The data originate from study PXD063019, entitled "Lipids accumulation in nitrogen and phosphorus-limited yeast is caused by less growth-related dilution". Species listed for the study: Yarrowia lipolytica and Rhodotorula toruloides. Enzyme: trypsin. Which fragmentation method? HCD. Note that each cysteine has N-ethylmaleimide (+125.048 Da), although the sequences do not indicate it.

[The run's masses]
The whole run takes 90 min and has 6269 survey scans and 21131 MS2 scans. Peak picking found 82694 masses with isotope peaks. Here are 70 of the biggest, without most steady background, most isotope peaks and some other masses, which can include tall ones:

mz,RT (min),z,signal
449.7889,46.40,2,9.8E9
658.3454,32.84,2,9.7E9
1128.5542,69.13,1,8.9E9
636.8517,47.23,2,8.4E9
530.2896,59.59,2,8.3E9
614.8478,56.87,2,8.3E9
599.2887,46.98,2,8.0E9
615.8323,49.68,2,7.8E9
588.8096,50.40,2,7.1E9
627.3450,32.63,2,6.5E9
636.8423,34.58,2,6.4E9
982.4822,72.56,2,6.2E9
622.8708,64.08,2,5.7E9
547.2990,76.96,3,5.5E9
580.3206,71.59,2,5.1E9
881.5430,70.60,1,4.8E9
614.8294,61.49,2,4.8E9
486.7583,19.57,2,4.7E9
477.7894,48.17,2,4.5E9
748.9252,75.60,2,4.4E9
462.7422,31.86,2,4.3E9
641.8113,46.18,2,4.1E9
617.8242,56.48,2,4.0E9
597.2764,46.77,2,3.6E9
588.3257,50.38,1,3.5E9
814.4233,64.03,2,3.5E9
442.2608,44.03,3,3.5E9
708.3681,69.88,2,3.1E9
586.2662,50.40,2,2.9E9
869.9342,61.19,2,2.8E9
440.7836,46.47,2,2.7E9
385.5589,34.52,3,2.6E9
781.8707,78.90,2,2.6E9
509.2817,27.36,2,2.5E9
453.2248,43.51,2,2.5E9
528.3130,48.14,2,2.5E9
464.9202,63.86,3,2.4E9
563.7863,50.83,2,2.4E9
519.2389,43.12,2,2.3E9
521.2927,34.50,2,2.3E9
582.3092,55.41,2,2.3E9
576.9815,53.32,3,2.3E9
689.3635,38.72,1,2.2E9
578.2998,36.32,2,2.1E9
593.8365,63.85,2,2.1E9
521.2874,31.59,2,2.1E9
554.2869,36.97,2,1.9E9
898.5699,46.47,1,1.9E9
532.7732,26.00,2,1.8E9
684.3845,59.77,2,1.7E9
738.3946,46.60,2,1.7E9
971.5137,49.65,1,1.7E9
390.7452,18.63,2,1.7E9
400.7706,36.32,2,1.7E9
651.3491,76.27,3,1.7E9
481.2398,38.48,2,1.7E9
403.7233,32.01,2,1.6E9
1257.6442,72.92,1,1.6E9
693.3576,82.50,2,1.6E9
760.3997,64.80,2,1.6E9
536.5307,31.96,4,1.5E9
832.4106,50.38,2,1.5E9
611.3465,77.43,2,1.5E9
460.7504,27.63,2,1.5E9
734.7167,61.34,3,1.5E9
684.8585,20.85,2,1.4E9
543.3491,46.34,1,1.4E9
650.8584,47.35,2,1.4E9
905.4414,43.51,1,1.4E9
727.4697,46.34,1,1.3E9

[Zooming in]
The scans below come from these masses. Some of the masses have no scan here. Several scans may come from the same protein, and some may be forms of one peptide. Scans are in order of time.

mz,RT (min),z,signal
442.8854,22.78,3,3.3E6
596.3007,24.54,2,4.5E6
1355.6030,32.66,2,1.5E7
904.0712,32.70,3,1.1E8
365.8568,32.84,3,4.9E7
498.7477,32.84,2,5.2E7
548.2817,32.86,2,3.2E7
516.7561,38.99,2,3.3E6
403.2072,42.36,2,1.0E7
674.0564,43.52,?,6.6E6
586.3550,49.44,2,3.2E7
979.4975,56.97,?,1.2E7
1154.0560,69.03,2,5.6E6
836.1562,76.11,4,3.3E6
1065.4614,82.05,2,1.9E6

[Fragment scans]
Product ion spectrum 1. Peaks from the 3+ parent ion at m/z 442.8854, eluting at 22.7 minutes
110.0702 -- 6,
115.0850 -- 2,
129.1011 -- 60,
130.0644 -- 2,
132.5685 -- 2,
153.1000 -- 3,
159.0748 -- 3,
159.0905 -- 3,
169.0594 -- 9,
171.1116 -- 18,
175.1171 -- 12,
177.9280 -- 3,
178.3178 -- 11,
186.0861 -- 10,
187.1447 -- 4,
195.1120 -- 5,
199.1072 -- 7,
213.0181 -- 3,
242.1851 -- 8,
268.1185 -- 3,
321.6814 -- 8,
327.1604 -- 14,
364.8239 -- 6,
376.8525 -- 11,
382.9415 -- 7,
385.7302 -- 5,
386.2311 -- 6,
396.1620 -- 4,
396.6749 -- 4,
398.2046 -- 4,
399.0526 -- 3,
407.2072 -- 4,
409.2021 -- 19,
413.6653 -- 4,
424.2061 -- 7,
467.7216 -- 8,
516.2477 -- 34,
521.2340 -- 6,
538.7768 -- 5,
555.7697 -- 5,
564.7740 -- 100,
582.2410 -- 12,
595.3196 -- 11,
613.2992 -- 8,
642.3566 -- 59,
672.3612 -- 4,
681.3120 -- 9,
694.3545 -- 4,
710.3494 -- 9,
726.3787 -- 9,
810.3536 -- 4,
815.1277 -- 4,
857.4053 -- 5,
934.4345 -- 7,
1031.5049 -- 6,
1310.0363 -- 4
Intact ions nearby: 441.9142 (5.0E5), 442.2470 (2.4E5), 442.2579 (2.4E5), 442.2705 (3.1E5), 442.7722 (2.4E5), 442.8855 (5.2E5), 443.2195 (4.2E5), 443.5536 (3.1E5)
Matched peaks:
564.7740 → y10^2+
516.2477 → y9^2+
409.2021 → y11^3+
171.1116 → a2
175.1171 → y1
376.8525 → y10^3+
595.3196 → y5
710.3494 → y6
467.7216 → y8^2+
613.2992 → y11^2+
934.4345 → y8
424.2061 → y7^2+
199.1072 → b2
110.0702 → Imm-H
555.7697 → y10-H2O^2+
Ranking:
#1 TPPPSHDSSFVR - 0.99

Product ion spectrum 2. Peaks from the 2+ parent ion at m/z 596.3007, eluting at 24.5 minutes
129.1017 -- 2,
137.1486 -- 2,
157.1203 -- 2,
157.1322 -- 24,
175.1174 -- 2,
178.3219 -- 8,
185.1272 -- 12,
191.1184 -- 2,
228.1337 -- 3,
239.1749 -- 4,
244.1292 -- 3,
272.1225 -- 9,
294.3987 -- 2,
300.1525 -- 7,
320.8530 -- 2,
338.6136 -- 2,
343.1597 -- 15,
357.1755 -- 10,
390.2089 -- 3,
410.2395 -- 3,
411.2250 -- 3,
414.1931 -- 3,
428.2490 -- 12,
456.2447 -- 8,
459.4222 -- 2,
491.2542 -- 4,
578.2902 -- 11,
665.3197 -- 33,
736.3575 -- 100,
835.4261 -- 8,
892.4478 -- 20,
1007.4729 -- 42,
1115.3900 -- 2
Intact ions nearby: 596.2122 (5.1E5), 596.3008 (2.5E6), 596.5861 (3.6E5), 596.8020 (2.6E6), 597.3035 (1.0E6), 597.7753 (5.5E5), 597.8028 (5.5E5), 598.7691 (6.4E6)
Matched peaks:
736.3575 → y7
1007.4729 → y10
665.3197 → y6
157.1322 → a2
892.4478 → y9
343.1597 → internal-DGVA
428.2490 → a5
185.1272 → b2
578.2902 → y5
357.1755 → b4
272.1225 → internal-DGV
456.2447 → b5
835.4261 → y8
300.1525 → b3
491.2542 → y4
228.1337 → internal-GVA
390.2089 → y3
175.1174 → y1
Ranking:
#1 ALDGVASSTSQR - 0.99

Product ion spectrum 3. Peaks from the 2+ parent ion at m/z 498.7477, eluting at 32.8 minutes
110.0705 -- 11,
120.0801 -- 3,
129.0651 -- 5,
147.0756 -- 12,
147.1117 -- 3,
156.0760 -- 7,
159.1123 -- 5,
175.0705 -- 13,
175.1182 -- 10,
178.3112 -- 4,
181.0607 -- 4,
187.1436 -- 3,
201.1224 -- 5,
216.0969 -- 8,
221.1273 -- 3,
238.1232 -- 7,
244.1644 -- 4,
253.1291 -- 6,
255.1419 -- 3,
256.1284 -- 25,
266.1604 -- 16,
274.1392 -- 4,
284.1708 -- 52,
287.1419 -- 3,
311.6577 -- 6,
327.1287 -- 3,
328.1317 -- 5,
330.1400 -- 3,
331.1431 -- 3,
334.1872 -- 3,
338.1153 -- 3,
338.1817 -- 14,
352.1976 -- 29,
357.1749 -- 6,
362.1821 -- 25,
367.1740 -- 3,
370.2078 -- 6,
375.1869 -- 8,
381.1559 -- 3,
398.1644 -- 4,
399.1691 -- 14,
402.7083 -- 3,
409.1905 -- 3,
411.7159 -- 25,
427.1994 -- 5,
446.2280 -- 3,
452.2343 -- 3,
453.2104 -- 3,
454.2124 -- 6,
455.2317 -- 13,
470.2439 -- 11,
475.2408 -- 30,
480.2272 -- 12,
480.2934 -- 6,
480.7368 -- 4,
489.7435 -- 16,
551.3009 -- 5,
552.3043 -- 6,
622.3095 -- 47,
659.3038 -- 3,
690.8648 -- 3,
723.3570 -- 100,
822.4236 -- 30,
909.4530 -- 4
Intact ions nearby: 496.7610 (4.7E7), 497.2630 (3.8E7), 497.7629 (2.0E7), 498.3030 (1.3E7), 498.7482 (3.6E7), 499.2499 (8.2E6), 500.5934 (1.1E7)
Matched peaks:
723.3570 → y5
622.3095 → y4
822.4236 → y6
475.2408 → y3
362.1821 → y5^2+
411.7159 → y6^2+
256.1284 → b3-H2O
489.7435 → prec-H2O^2+
338.1817 → y2
175.0705 → b2
455.2317 → y7^2+
147.0756 → a2
110.0705 → Imm-H
175.1182 → y1
375.1869 → b4
357.1749 → b4-H2O
311.6577 → y4^2+
201.1224 → internal-VT
909.4530 → y7
274.1392 → b3
446.2280 → y7-H2O^2+
120.0801 → Imm-F
402.7083 → y6-H2O^2+
Ranking:
#1 SSVTFHYR - 0.99

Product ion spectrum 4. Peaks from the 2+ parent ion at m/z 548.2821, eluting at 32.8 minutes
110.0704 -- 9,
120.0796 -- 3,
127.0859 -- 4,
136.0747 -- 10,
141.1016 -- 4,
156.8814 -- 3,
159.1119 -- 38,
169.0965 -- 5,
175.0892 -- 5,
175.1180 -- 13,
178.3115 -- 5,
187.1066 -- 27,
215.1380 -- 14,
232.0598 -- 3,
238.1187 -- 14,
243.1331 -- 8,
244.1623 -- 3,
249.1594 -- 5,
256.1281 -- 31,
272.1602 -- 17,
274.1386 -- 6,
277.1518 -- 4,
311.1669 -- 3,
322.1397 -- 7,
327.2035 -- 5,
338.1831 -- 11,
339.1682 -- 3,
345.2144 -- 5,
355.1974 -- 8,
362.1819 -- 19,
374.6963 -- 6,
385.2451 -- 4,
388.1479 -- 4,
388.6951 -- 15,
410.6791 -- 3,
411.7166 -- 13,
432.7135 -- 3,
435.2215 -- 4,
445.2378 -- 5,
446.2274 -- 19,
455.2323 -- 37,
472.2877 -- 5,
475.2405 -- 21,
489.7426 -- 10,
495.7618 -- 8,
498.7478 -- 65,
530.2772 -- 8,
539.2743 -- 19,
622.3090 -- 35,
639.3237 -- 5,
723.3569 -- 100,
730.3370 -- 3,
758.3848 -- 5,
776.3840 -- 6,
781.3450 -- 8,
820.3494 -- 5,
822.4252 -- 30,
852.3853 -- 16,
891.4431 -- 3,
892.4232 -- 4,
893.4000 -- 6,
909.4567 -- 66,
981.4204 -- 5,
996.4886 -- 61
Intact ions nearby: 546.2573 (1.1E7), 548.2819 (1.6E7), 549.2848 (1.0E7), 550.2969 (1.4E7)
Compared with scan 3, the neutral mass is about 99.07 Da heavier. The two peak together, so the shorter may have broken off the longer in the ion source. Shared peaks include scan 3's y3, y4, y5, y5^2+, y6, y6^2+, y7 and y7^2+. Shifted by that mass: that scan's b2 to 274.1386 (b3 here).
Matched peaks:
723.3569 → y5
909.4567 → y7
498.7478 → y8^2+
996.4886 → y8
159.1119 → a2
455.2323 → y7^2+
622.3090 → y4
256.1281 → b3-H2O
822.4252 → y6
187.1066 → b2
475.2405 → y3
446.2274 → y7-H2O^2+
362.1819 → y5^2+
539.2743 → prec-H2O^2+
411.7166 → y6^2+
175.1180 → y1
338.1831 → y2
489.7426 → y8-H2O^2+
136.0747 → Imm-Y
110.0704 → Imm-H
355.1974 → b4-H2O
274.1386 → b3
169.0965 → b2-H2O
758.3848 → b7
435.2215 → internal-SVTF
892.4232 → y7-NH3
120.0796 → Imm-F
891.4431 → y7-H2O
Ranking:
#1 VSSVTFHYR - 0.99

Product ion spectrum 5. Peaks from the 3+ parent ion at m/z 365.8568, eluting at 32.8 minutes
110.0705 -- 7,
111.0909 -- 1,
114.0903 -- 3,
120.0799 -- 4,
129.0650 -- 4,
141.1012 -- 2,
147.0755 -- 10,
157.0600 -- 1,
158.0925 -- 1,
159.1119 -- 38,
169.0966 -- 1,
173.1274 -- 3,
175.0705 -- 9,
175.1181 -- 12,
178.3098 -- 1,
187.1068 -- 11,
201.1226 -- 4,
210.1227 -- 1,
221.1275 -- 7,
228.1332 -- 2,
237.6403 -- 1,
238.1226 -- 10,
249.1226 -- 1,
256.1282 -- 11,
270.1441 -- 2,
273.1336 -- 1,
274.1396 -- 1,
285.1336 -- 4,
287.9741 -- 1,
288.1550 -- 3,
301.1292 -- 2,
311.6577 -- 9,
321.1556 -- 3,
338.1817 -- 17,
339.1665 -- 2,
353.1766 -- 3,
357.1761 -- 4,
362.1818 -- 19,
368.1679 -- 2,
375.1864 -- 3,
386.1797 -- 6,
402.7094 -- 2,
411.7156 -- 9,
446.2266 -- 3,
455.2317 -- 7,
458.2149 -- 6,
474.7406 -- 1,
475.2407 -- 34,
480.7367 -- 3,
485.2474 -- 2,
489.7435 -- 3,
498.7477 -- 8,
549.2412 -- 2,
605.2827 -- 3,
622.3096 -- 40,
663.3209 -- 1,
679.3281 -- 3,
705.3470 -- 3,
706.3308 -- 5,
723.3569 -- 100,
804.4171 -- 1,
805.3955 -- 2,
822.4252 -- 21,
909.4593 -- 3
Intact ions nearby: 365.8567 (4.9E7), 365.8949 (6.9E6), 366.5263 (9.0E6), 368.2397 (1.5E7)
Same neutral mass as scan 4, in a different charge state and at about the same time. The peaks in common include scan 4's y4, y5, y5^2+, y6, y6^2+, y7, y7^2+ and y8^2+.
Matched peaks:
723.3569 → y5
622.3096 → y4
159.1119 → a2
475.2407 → y3
822.4252 → y6
362.1818 → y5^2+
338.1817 → y2
175.1181 → y1
187.1068 → b2
256.1282 → b3-H2O
147.0755 → internal-SS-CO
238.1226 → y3^2+
411.7156 → y6^2+
175.0705 → internal-SS
311.6577 → y4^2+
498.7477 → y8^2+
455.2317 → y7^2+
221.1275 → internal-TF-CO
110.0705 → Imm-H
386.1797 → internal-TFH
458.2149 → y3-NH3
706.3308 → y5-NH3
285.1336 → internal-FH
201.1226 → internal-VT
120.0799 → Imm-F
321.1556 → y2-NH3
909.4593 → y7
375.1864 → internal-SSVT
489.7435 → y8-H2O^2+
288.1550 → internal-SVT
446.2266 → y7-H2O^2+
705.3470 → y5-H2O
605.2827 → y4-NH3
353.1766 → y5-H2O^2+
173.1274 → internal-VT-CO
270.1441 → internal-SVT-H2O
301.1292 → internal-HY
805.3955 → y6-NH3
549.2412 → internal-TFHY
485.2474 → internal-VTFH
402.7094 → y6-H2O^2+
274.1396 → b3
249.1226 → internal-TF
804.4171 → y6-H2O
157.0600 → internal-SS-H2O
273.1336 → internal-HY-CO
169.0966 → b2-H2O
158.0925 → y1-NH3
Ranking:
#1 VSSVTFHYR - 0.99

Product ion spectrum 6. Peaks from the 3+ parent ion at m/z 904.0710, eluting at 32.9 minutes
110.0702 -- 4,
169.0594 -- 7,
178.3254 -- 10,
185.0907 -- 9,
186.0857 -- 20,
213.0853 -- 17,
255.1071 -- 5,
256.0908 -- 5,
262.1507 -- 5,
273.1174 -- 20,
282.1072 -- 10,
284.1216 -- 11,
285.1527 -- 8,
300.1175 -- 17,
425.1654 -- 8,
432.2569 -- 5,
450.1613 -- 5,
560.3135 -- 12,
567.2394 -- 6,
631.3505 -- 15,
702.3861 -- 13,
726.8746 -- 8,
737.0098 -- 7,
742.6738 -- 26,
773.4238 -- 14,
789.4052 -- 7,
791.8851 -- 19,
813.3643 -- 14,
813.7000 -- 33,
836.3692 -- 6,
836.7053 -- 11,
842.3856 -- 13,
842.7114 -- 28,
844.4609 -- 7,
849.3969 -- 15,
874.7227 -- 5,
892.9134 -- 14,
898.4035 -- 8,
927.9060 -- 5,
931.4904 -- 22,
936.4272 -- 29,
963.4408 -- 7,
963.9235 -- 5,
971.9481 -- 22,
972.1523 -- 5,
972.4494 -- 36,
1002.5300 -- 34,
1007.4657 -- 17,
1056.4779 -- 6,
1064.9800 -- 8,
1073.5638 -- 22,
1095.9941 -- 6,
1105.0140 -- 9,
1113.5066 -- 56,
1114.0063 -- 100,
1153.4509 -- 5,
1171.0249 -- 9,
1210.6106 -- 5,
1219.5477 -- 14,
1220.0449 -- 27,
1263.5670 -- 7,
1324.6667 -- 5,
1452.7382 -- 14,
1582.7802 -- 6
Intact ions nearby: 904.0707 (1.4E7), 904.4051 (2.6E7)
Matched peaks:
1114.0063 → y25^2+ isotope
1113.5066 → y25^2+
972.4494 → y22^2+ isotope
1002.5300 → y12
813.7000 → y27^3+ isotope
936.4272 → y21^2+
1220.0449 → y27^2+ isotope
1073.5638 → y13
931.4904 → y11
971.9481 → y22^2+
186.0857 → b2
273.1174 → b3
791.8851 → y18^2+
300.1175 → internal-SPD
1007.4657 → y23^2+
213.0853 → internal-PD
631.3505 → y7
849.3969 → y19^2+
813.3643 → y27^3+
892.9134 → y20^2+
773.4238 → y9
1219.5477 → y27^2+
702.3861 → y8
560.3135 → y6
284.1216 → internal-PDA
282.1072 → internal-SPD-H2O
1171.0249 → y26^2+
185.0907 → internal-SP
1064.9800 → y24^2+
285.1527 → internal-AAAA
425.1654 → internal-PDPD
963.4408 → y22-NH3^2+
844.4609 → y10
169.0594 → b2-NH3
567.2394 → internal-PDPDAA
256.0908 → b3-NH3
432.2569 → y4
1324.6667 → y15
262.1507 → y2
255.1071 → b3-H2O
110.0702 → Imm-H
Ranking:
#1 ANSPDPDAASSN[Deamidated]GNSNHAASAAAAGAGISR - 0.98

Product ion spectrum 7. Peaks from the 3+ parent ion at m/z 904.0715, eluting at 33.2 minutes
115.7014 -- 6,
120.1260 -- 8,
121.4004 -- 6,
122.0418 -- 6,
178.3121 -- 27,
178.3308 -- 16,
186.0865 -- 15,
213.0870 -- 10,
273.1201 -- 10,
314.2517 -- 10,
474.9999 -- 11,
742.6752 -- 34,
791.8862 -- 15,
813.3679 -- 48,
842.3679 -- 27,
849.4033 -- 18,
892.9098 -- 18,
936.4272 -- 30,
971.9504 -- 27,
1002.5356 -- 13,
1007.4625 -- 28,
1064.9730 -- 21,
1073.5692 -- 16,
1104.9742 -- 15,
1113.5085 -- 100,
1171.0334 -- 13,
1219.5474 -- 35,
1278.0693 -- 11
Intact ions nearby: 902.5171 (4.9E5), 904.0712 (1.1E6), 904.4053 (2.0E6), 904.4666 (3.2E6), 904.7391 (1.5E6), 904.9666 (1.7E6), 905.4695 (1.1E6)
Same precursor as scan 6 and at about the same time. The peaks in common include that scan's y21^2+, y22^2+, y23^2+, y24^2+, y25^2+, y26^2+, y27^2+ and y27^3+.
Matched peaks:
1113.5085 → y25^2+
813.3679 → y27^3+
1219.5474 → y27^2+
936.4272 → y21^2+
1007.4625 → y23^2+
971.9504 → y22^2+
1064.9730 → y24^2+
892.9098 → y20^2+
849.4033 → y19^2+
1073.5692 → y13
186.0865 → b2
791.8862 → y18^2+
1002.5356 → y12
1171.0334 → y26^2+
273.1201 → b3
213.0870 → internal-PD
Ranking:
#1 ANSPDPDAASSN[Deamidated]GNSNHAASAAAAGAGISR - 0.85

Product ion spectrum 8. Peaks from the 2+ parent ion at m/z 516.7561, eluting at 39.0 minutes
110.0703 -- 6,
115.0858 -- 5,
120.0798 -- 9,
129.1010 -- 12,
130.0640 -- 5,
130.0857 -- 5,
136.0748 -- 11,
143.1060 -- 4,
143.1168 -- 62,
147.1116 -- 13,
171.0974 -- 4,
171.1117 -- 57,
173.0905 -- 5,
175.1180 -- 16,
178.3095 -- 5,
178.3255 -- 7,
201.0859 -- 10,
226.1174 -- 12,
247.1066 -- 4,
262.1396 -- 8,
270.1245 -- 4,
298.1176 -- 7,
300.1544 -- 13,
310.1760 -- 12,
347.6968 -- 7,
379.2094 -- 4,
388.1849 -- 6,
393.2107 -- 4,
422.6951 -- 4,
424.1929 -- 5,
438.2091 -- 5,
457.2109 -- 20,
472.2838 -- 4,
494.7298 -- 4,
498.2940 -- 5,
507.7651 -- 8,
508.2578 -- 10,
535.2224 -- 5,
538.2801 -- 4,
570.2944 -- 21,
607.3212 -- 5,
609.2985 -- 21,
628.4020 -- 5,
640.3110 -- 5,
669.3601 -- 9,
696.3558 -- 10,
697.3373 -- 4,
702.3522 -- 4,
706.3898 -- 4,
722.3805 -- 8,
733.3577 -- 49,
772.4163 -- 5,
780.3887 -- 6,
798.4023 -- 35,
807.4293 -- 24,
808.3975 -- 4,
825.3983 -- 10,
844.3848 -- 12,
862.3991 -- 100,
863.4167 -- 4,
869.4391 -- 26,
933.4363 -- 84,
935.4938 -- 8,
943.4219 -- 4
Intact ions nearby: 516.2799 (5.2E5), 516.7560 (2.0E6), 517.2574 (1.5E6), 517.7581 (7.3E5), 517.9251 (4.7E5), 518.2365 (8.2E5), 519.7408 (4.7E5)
Matched peaks:
862.3991 → y6
933.4363 → y7
143.1168 → a2
171.1117 → b2
733.3577 → y5
798.4023 → y6-CH4SO
869.4391 → y7-CH4SO
570.2944 → y4
457.2109 → y3
147.1116 → y1
300.1544 → b3
310.1760 → y2
844.3848 → y6-H2O
129.1010 → y1-H2O
136.0748 → Imm-Y
201.0859 → internal-AE
669.3601 → y5-CH4SO
130.0857 → y1-NH3
173.0905 → internal-AE-CO
422.6951 → y6-H2O^2+
393.2107 → y3-CH4SO
Ranking:
#1 VAEYLM[Oxidation]YK - 0.99

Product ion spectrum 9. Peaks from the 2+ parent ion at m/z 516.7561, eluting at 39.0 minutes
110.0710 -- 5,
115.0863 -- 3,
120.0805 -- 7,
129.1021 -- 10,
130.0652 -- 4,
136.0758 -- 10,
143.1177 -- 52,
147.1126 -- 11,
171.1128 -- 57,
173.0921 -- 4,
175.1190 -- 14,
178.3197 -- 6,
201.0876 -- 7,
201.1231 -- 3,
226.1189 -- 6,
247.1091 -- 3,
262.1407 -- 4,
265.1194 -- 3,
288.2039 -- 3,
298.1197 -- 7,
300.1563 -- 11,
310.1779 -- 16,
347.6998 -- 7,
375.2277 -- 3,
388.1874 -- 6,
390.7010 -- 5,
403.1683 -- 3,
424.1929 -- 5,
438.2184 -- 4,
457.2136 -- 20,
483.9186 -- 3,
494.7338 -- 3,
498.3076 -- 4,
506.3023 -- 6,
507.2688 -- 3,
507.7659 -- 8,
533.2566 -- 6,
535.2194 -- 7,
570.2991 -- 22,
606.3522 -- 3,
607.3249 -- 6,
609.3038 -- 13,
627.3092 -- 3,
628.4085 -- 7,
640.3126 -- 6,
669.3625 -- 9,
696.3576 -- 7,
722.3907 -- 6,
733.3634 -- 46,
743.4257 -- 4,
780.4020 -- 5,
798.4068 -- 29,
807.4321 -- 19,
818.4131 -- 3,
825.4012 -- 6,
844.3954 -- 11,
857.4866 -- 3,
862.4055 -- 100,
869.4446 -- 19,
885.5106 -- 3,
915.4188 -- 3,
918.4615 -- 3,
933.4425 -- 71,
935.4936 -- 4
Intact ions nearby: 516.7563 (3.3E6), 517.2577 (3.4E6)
Same precursor as scan 8 and at about the same time. The peaks in common include scan 8's b3, y1, y2, y3, y4, y5, y6 and y7.
Matched peaks:
862.4055 → y6
933.4425 → y7
171.1128 → b2
143.1177 → a2
733.3634 → y5
798.4068 → y6-CH4SO
570.2991 → y4
457.2136 → y3
869.4446 → y7-CH4SO
310.1779 → y2
300.1563 → b3
844.3954 → y6-H2O
147.1126 → y1
129.1021 → y1-H2O
136.0758 → Imm-Y
669.3625 → y5-CH4SO
201.0876 → internal-AE
506.3023 → y4-CH4SO
424.1929 → internal-YLM[Oxidation]
173.0921 → internal-AE-CO
Ranking:
#1 VAEYLM[Oxidation]YK - 0.99

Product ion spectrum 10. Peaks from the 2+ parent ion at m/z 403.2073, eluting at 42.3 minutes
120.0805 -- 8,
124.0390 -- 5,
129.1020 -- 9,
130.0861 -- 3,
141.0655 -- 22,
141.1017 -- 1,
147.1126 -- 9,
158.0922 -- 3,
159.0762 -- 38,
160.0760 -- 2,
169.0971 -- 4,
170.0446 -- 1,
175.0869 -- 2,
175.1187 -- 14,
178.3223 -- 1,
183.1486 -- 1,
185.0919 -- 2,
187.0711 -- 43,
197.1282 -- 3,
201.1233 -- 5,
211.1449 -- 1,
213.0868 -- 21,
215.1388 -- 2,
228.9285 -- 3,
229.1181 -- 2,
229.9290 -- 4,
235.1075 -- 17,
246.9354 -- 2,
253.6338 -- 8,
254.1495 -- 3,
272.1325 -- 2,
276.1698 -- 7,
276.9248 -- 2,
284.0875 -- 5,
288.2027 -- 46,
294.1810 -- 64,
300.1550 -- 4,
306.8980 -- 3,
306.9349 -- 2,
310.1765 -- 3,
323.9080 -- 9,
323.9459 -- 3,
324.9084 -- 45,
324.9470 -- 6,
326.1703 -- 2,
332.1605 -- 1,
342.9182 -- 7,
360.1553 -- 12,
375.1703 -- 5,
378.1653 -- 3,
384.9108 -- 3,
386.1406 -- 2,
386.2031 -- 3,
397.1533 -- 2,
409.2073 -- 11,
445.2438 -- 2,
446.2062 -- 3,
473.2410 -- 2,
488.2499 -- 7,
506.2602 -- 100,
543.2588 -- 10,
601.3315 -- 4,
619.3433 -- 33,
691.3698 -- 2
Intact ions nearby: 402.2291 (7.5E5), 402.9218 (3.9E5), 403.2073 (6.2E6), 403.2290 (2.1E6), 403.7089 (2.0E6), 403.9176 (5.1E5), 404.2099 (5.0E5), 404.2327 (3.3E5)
Matched peaks:
506.2602 → y4
294.1810 → y2
187.0711 → b2
159.0762 → a2
619.3433 → y5
213.0868 → internal-PD
360.1553 → internal-PDF
409.2073 → y3
129.1020 → y1-H2O
147.1126 → y1
120.0805 → Imm-F
253.6338 → y4^2+
276.1698 → y2-H2O
488.2499 → y4-H2O
601.3315 → y5-H2O
300.1550 → b3
130.0861 → y1-NH3
310.1765 → y5^2+
326.1703 → internal-IPD
185.0919 → internal-PD-CO
473.2410 → internal-IPDF
183.1486 → internal-IP-CO
211.1449 → internal-IP
Ranking:
#1 GEIPDFK - 0.75

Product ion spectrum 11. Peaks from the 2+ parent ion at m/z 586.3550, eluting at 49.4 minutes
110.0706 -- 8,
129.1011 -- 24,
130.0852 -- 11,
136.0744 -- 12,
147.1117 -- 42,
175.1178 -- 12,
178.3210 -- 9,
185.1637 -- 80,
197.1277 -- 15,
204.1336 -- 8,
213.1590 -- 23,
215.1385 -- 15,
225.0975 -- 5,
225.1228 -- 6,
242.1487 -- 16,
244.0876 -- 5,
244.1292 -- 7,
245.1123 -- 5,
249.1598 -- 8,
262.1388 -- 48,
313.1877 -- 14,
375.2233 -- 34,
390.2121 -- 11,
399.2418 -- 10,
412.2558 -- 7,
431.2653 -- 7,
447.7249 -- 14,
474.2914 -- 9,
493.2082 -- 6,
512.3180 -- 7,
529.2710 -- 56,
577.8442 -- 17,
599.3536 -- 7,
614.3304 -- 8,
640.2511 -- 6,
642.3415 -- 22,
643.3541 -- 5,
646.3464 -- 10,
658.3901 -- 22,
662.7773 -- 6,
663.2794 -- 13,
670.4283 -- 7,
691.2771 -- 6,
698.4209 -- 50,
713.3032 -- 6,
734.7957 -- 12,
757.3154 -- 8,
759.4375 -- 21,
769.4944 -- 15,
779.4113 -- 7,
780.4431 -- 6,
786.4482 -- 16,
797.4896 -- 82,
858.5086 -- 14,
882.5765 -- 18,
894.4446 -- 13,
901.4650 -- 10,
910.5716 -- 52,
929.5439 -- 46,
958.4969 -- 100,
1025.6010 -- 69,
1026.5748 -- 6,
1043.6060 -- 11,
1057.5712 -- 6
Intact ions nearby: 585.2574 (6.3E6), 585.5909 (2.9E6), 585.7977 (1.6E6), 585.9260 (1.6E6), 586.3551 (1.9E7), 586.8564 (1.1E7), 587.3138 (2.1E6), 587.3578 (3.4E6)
Matched peaks:
797.4896 → b7
1025.6010 → b9
910.5716 → b8
698.4209 → b6
262.1388 → y2
147.1117 → y1
375.2233 → y3
129.1011 → y1-H2O
882.5765 → a8
577.8442 → prec-NH3^2+
769.4944 → a7
130.0852 → y1-NH3
399.2418 → b7^2+
474.2914 → y4
512.3180 → b4
670.4283 → a6
244.1292 → y2-H2O
599.3536 → b5
643.3541 → y6-NH3
245.1123 → y2-NH3
Ranking:
#1 RLLESVVLDK - 0.95

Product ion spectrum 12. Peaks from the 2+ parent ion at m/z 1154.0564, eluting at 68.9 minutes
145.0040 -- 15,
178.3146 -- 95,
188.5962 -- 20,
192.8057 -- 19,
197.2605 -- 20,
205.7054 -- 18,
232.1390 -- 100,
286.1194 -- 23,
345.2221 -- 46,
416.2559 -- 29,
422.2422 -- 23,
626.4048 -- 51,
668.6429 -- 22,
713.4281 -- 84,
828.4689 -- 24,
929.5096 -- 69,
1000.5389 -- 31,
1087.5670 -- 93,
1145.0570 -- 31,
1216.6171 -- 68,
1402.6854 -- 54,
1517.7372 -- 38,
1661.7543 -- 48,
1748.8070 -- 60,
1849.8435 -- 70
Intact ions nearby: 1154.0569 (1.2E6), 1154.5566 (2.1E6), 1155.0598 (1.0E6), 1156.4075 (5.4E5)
Matched peaks:
232.1390 → y2
1087.5670 → y11
713.4281 → y7
1849.8435 → y18
929.5096 → y9
1216.6171 → y12
1748.8070 → y17
1402.6854 → y13
626.4048 → y6
1661.7543 → y16
345.2221 → y3
1517.7372 → y14
1000.5389 → y10
1145.0570 → prec-H2O^2+
416.2559 → y4
828.4689 → y8
Ranking:
#1 LTGSVTSGSDWESATDSPLAIGR - 0.99

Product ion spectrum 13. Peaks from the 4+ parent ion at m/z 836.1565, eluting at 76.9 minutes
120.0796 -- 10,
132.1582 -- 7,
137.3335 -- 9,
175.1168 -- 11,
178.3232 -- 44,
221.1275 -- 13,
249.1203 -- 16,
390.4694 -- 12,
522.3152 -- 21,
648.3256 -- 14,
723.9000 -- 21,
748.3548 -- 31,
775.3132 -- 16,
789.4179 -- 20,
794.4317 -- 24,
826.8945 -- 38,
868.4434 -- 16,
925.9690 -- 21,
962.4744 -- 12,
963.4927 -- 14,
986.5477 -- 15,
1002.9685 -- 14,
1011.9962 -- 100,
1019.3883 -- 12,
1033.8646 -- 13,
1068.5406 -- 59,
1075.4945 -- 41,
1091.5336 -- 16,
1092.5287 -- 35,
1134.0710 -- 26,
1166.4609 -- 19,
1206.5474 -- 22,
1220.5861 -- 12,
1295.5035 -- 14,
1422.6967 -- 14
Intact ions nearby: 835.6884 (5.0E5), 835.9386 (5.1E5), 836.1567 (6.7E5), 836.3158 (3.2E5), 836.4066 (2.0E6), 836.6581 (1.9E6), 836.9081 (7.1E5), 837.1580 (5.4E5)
Matched peaks:
1011.9962 → b19^2+
1068.5406 → b20^2+
1075.4945 → y10
1134.0710 → b21^2+
1206.5474 → y11
723.9000 → b13^2+
925.9690 → b17^2+
789.4179 → b14^2+
648.3256 → y6
Ranking:
#1 DRPLLVVGRPDDLMSADGDLMGQNQLSDDAK - 0.60

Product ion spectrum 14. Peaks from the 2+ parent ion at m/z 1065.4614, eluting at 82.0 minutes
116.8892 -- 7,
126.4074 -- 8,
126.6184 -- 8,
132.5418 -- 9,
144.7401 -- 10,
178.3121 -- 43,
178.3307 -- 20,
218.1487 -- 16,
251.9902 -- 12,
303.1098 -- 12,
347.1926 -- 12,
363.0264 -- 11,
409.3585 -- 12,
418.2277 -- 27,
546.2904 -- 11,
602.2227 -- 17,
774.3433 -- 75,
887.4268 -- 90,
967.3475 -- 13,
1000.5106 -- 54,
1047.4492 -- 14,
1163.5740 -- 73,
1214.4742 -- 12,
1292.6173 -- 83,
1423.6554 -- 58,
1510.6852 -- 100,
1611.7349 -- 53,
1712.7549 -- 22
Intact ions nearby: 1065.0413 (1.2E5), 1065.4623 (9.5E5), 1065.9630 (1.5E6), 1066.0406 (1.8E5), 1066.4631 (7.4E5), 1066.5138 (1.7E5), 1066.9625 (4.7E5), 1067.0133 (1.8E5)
Matched peaks:
1510.6852 → y12
887.4268 → y7
1292.6173 → y10
774.3433 → y6
1163.5740 → y9
1423.6554 → y11
1000.5106 → y8
1611.7349 → y13
418.2277 → y4
602.2227 → b6-H2O
218.1487 → y2
967.3475 → b9
347.1926 → y3
303.1098 → internal-GMN
546.2904 → y5
Ranking:
#1 DGMNTTSMEYIICQAEAK - 0.99

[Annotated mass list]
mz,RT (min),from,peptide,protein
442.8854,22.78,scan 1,TPPPSHDSSFVR,Uncharacterized protein (A0A0K3CJ81)
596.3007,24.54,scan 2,ALDGVASSTSQR,BCS1 N terminal-domain containing protein (A0A0K3CGN4)
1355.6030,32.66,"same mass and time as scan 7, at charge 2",ANSPDPDAASSN[Deamidated]GNSNHAASAAAAGAGISR,FGENESH: predicted gene_2.115 protein (A0A0K3C992)
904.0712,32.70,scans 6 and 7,ANSPDPDAASSN[Deamidated]GNSNHAASAAAAGAGISR,FGENESH: predicted gene_2.115 protein (A0A0K3C992)
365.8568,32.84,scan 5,VSSVTFHYR,FGENESH: predicted gene_2.115 protein (A0A0K3C992)
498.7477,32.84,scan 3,SSVTFHYR,FGENESH: predicted gene_2.115 protein (A0A0K3C992)
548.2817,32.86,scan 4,VSSVTFHYR,FGENESH: predicted gene_2.115 protein (A0A0K3C992)
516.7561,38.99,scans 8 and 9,VAEYLM[Oxidation]YK,Elongin-C (A0A511KJV5)
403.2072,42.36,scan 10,GEIPDFK (uncertain),"Elongin-C (A0A511KJV5), if the peptide is right"
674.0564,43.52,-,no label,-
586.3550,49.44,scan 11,RLLESVVLDK,BCS1 N terminal-domain containing protein (A0A0K3CGN4)
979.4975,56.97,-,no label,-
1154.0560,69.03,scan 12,LTGSVTSGSDWESATDSPLAIGR,Uncharacterized protein (A0A0K3CJ81)
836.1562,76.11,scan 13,DRPLLVVGRPDDLMSADGDLMGQNQLSDDAK (uncertain),"FGENESH: predicted gene_2.115 protein (A0A0K3C992), if the peptide is right"
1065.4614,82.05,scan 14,DGMNTTSMEYIICQAEAK,FGENESH: predicted gene_2.115 protein (A0A0K3C992)

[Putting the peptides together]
- Scans 1 and 12: 2 peptides of Uncharacterized protein (FGENESH: predicted gene_11.81, A0A0K3CJ81). These scans cover residues 199-221 and 686-697 of its 1005 residues.
- Scans 2 and 11: 2 peptides of BCS1 N terminal-domain containing protein (FGENESH: predicted gene_3.623, A0A0K3CGN4). These scans cover residues 256-265 and 381-392 of its 518 residues.
- Scans 3, 4, 5, 6, 7 and 14: 4 peptides of FGENESH: predicted gene_2.115 protein (FGENESH: predicted gene_2.115, A0A0K3C992). These scans cover residues 182-211, 600-617 and 834-842 of its 1024 residues. Scan 13 may belong here too.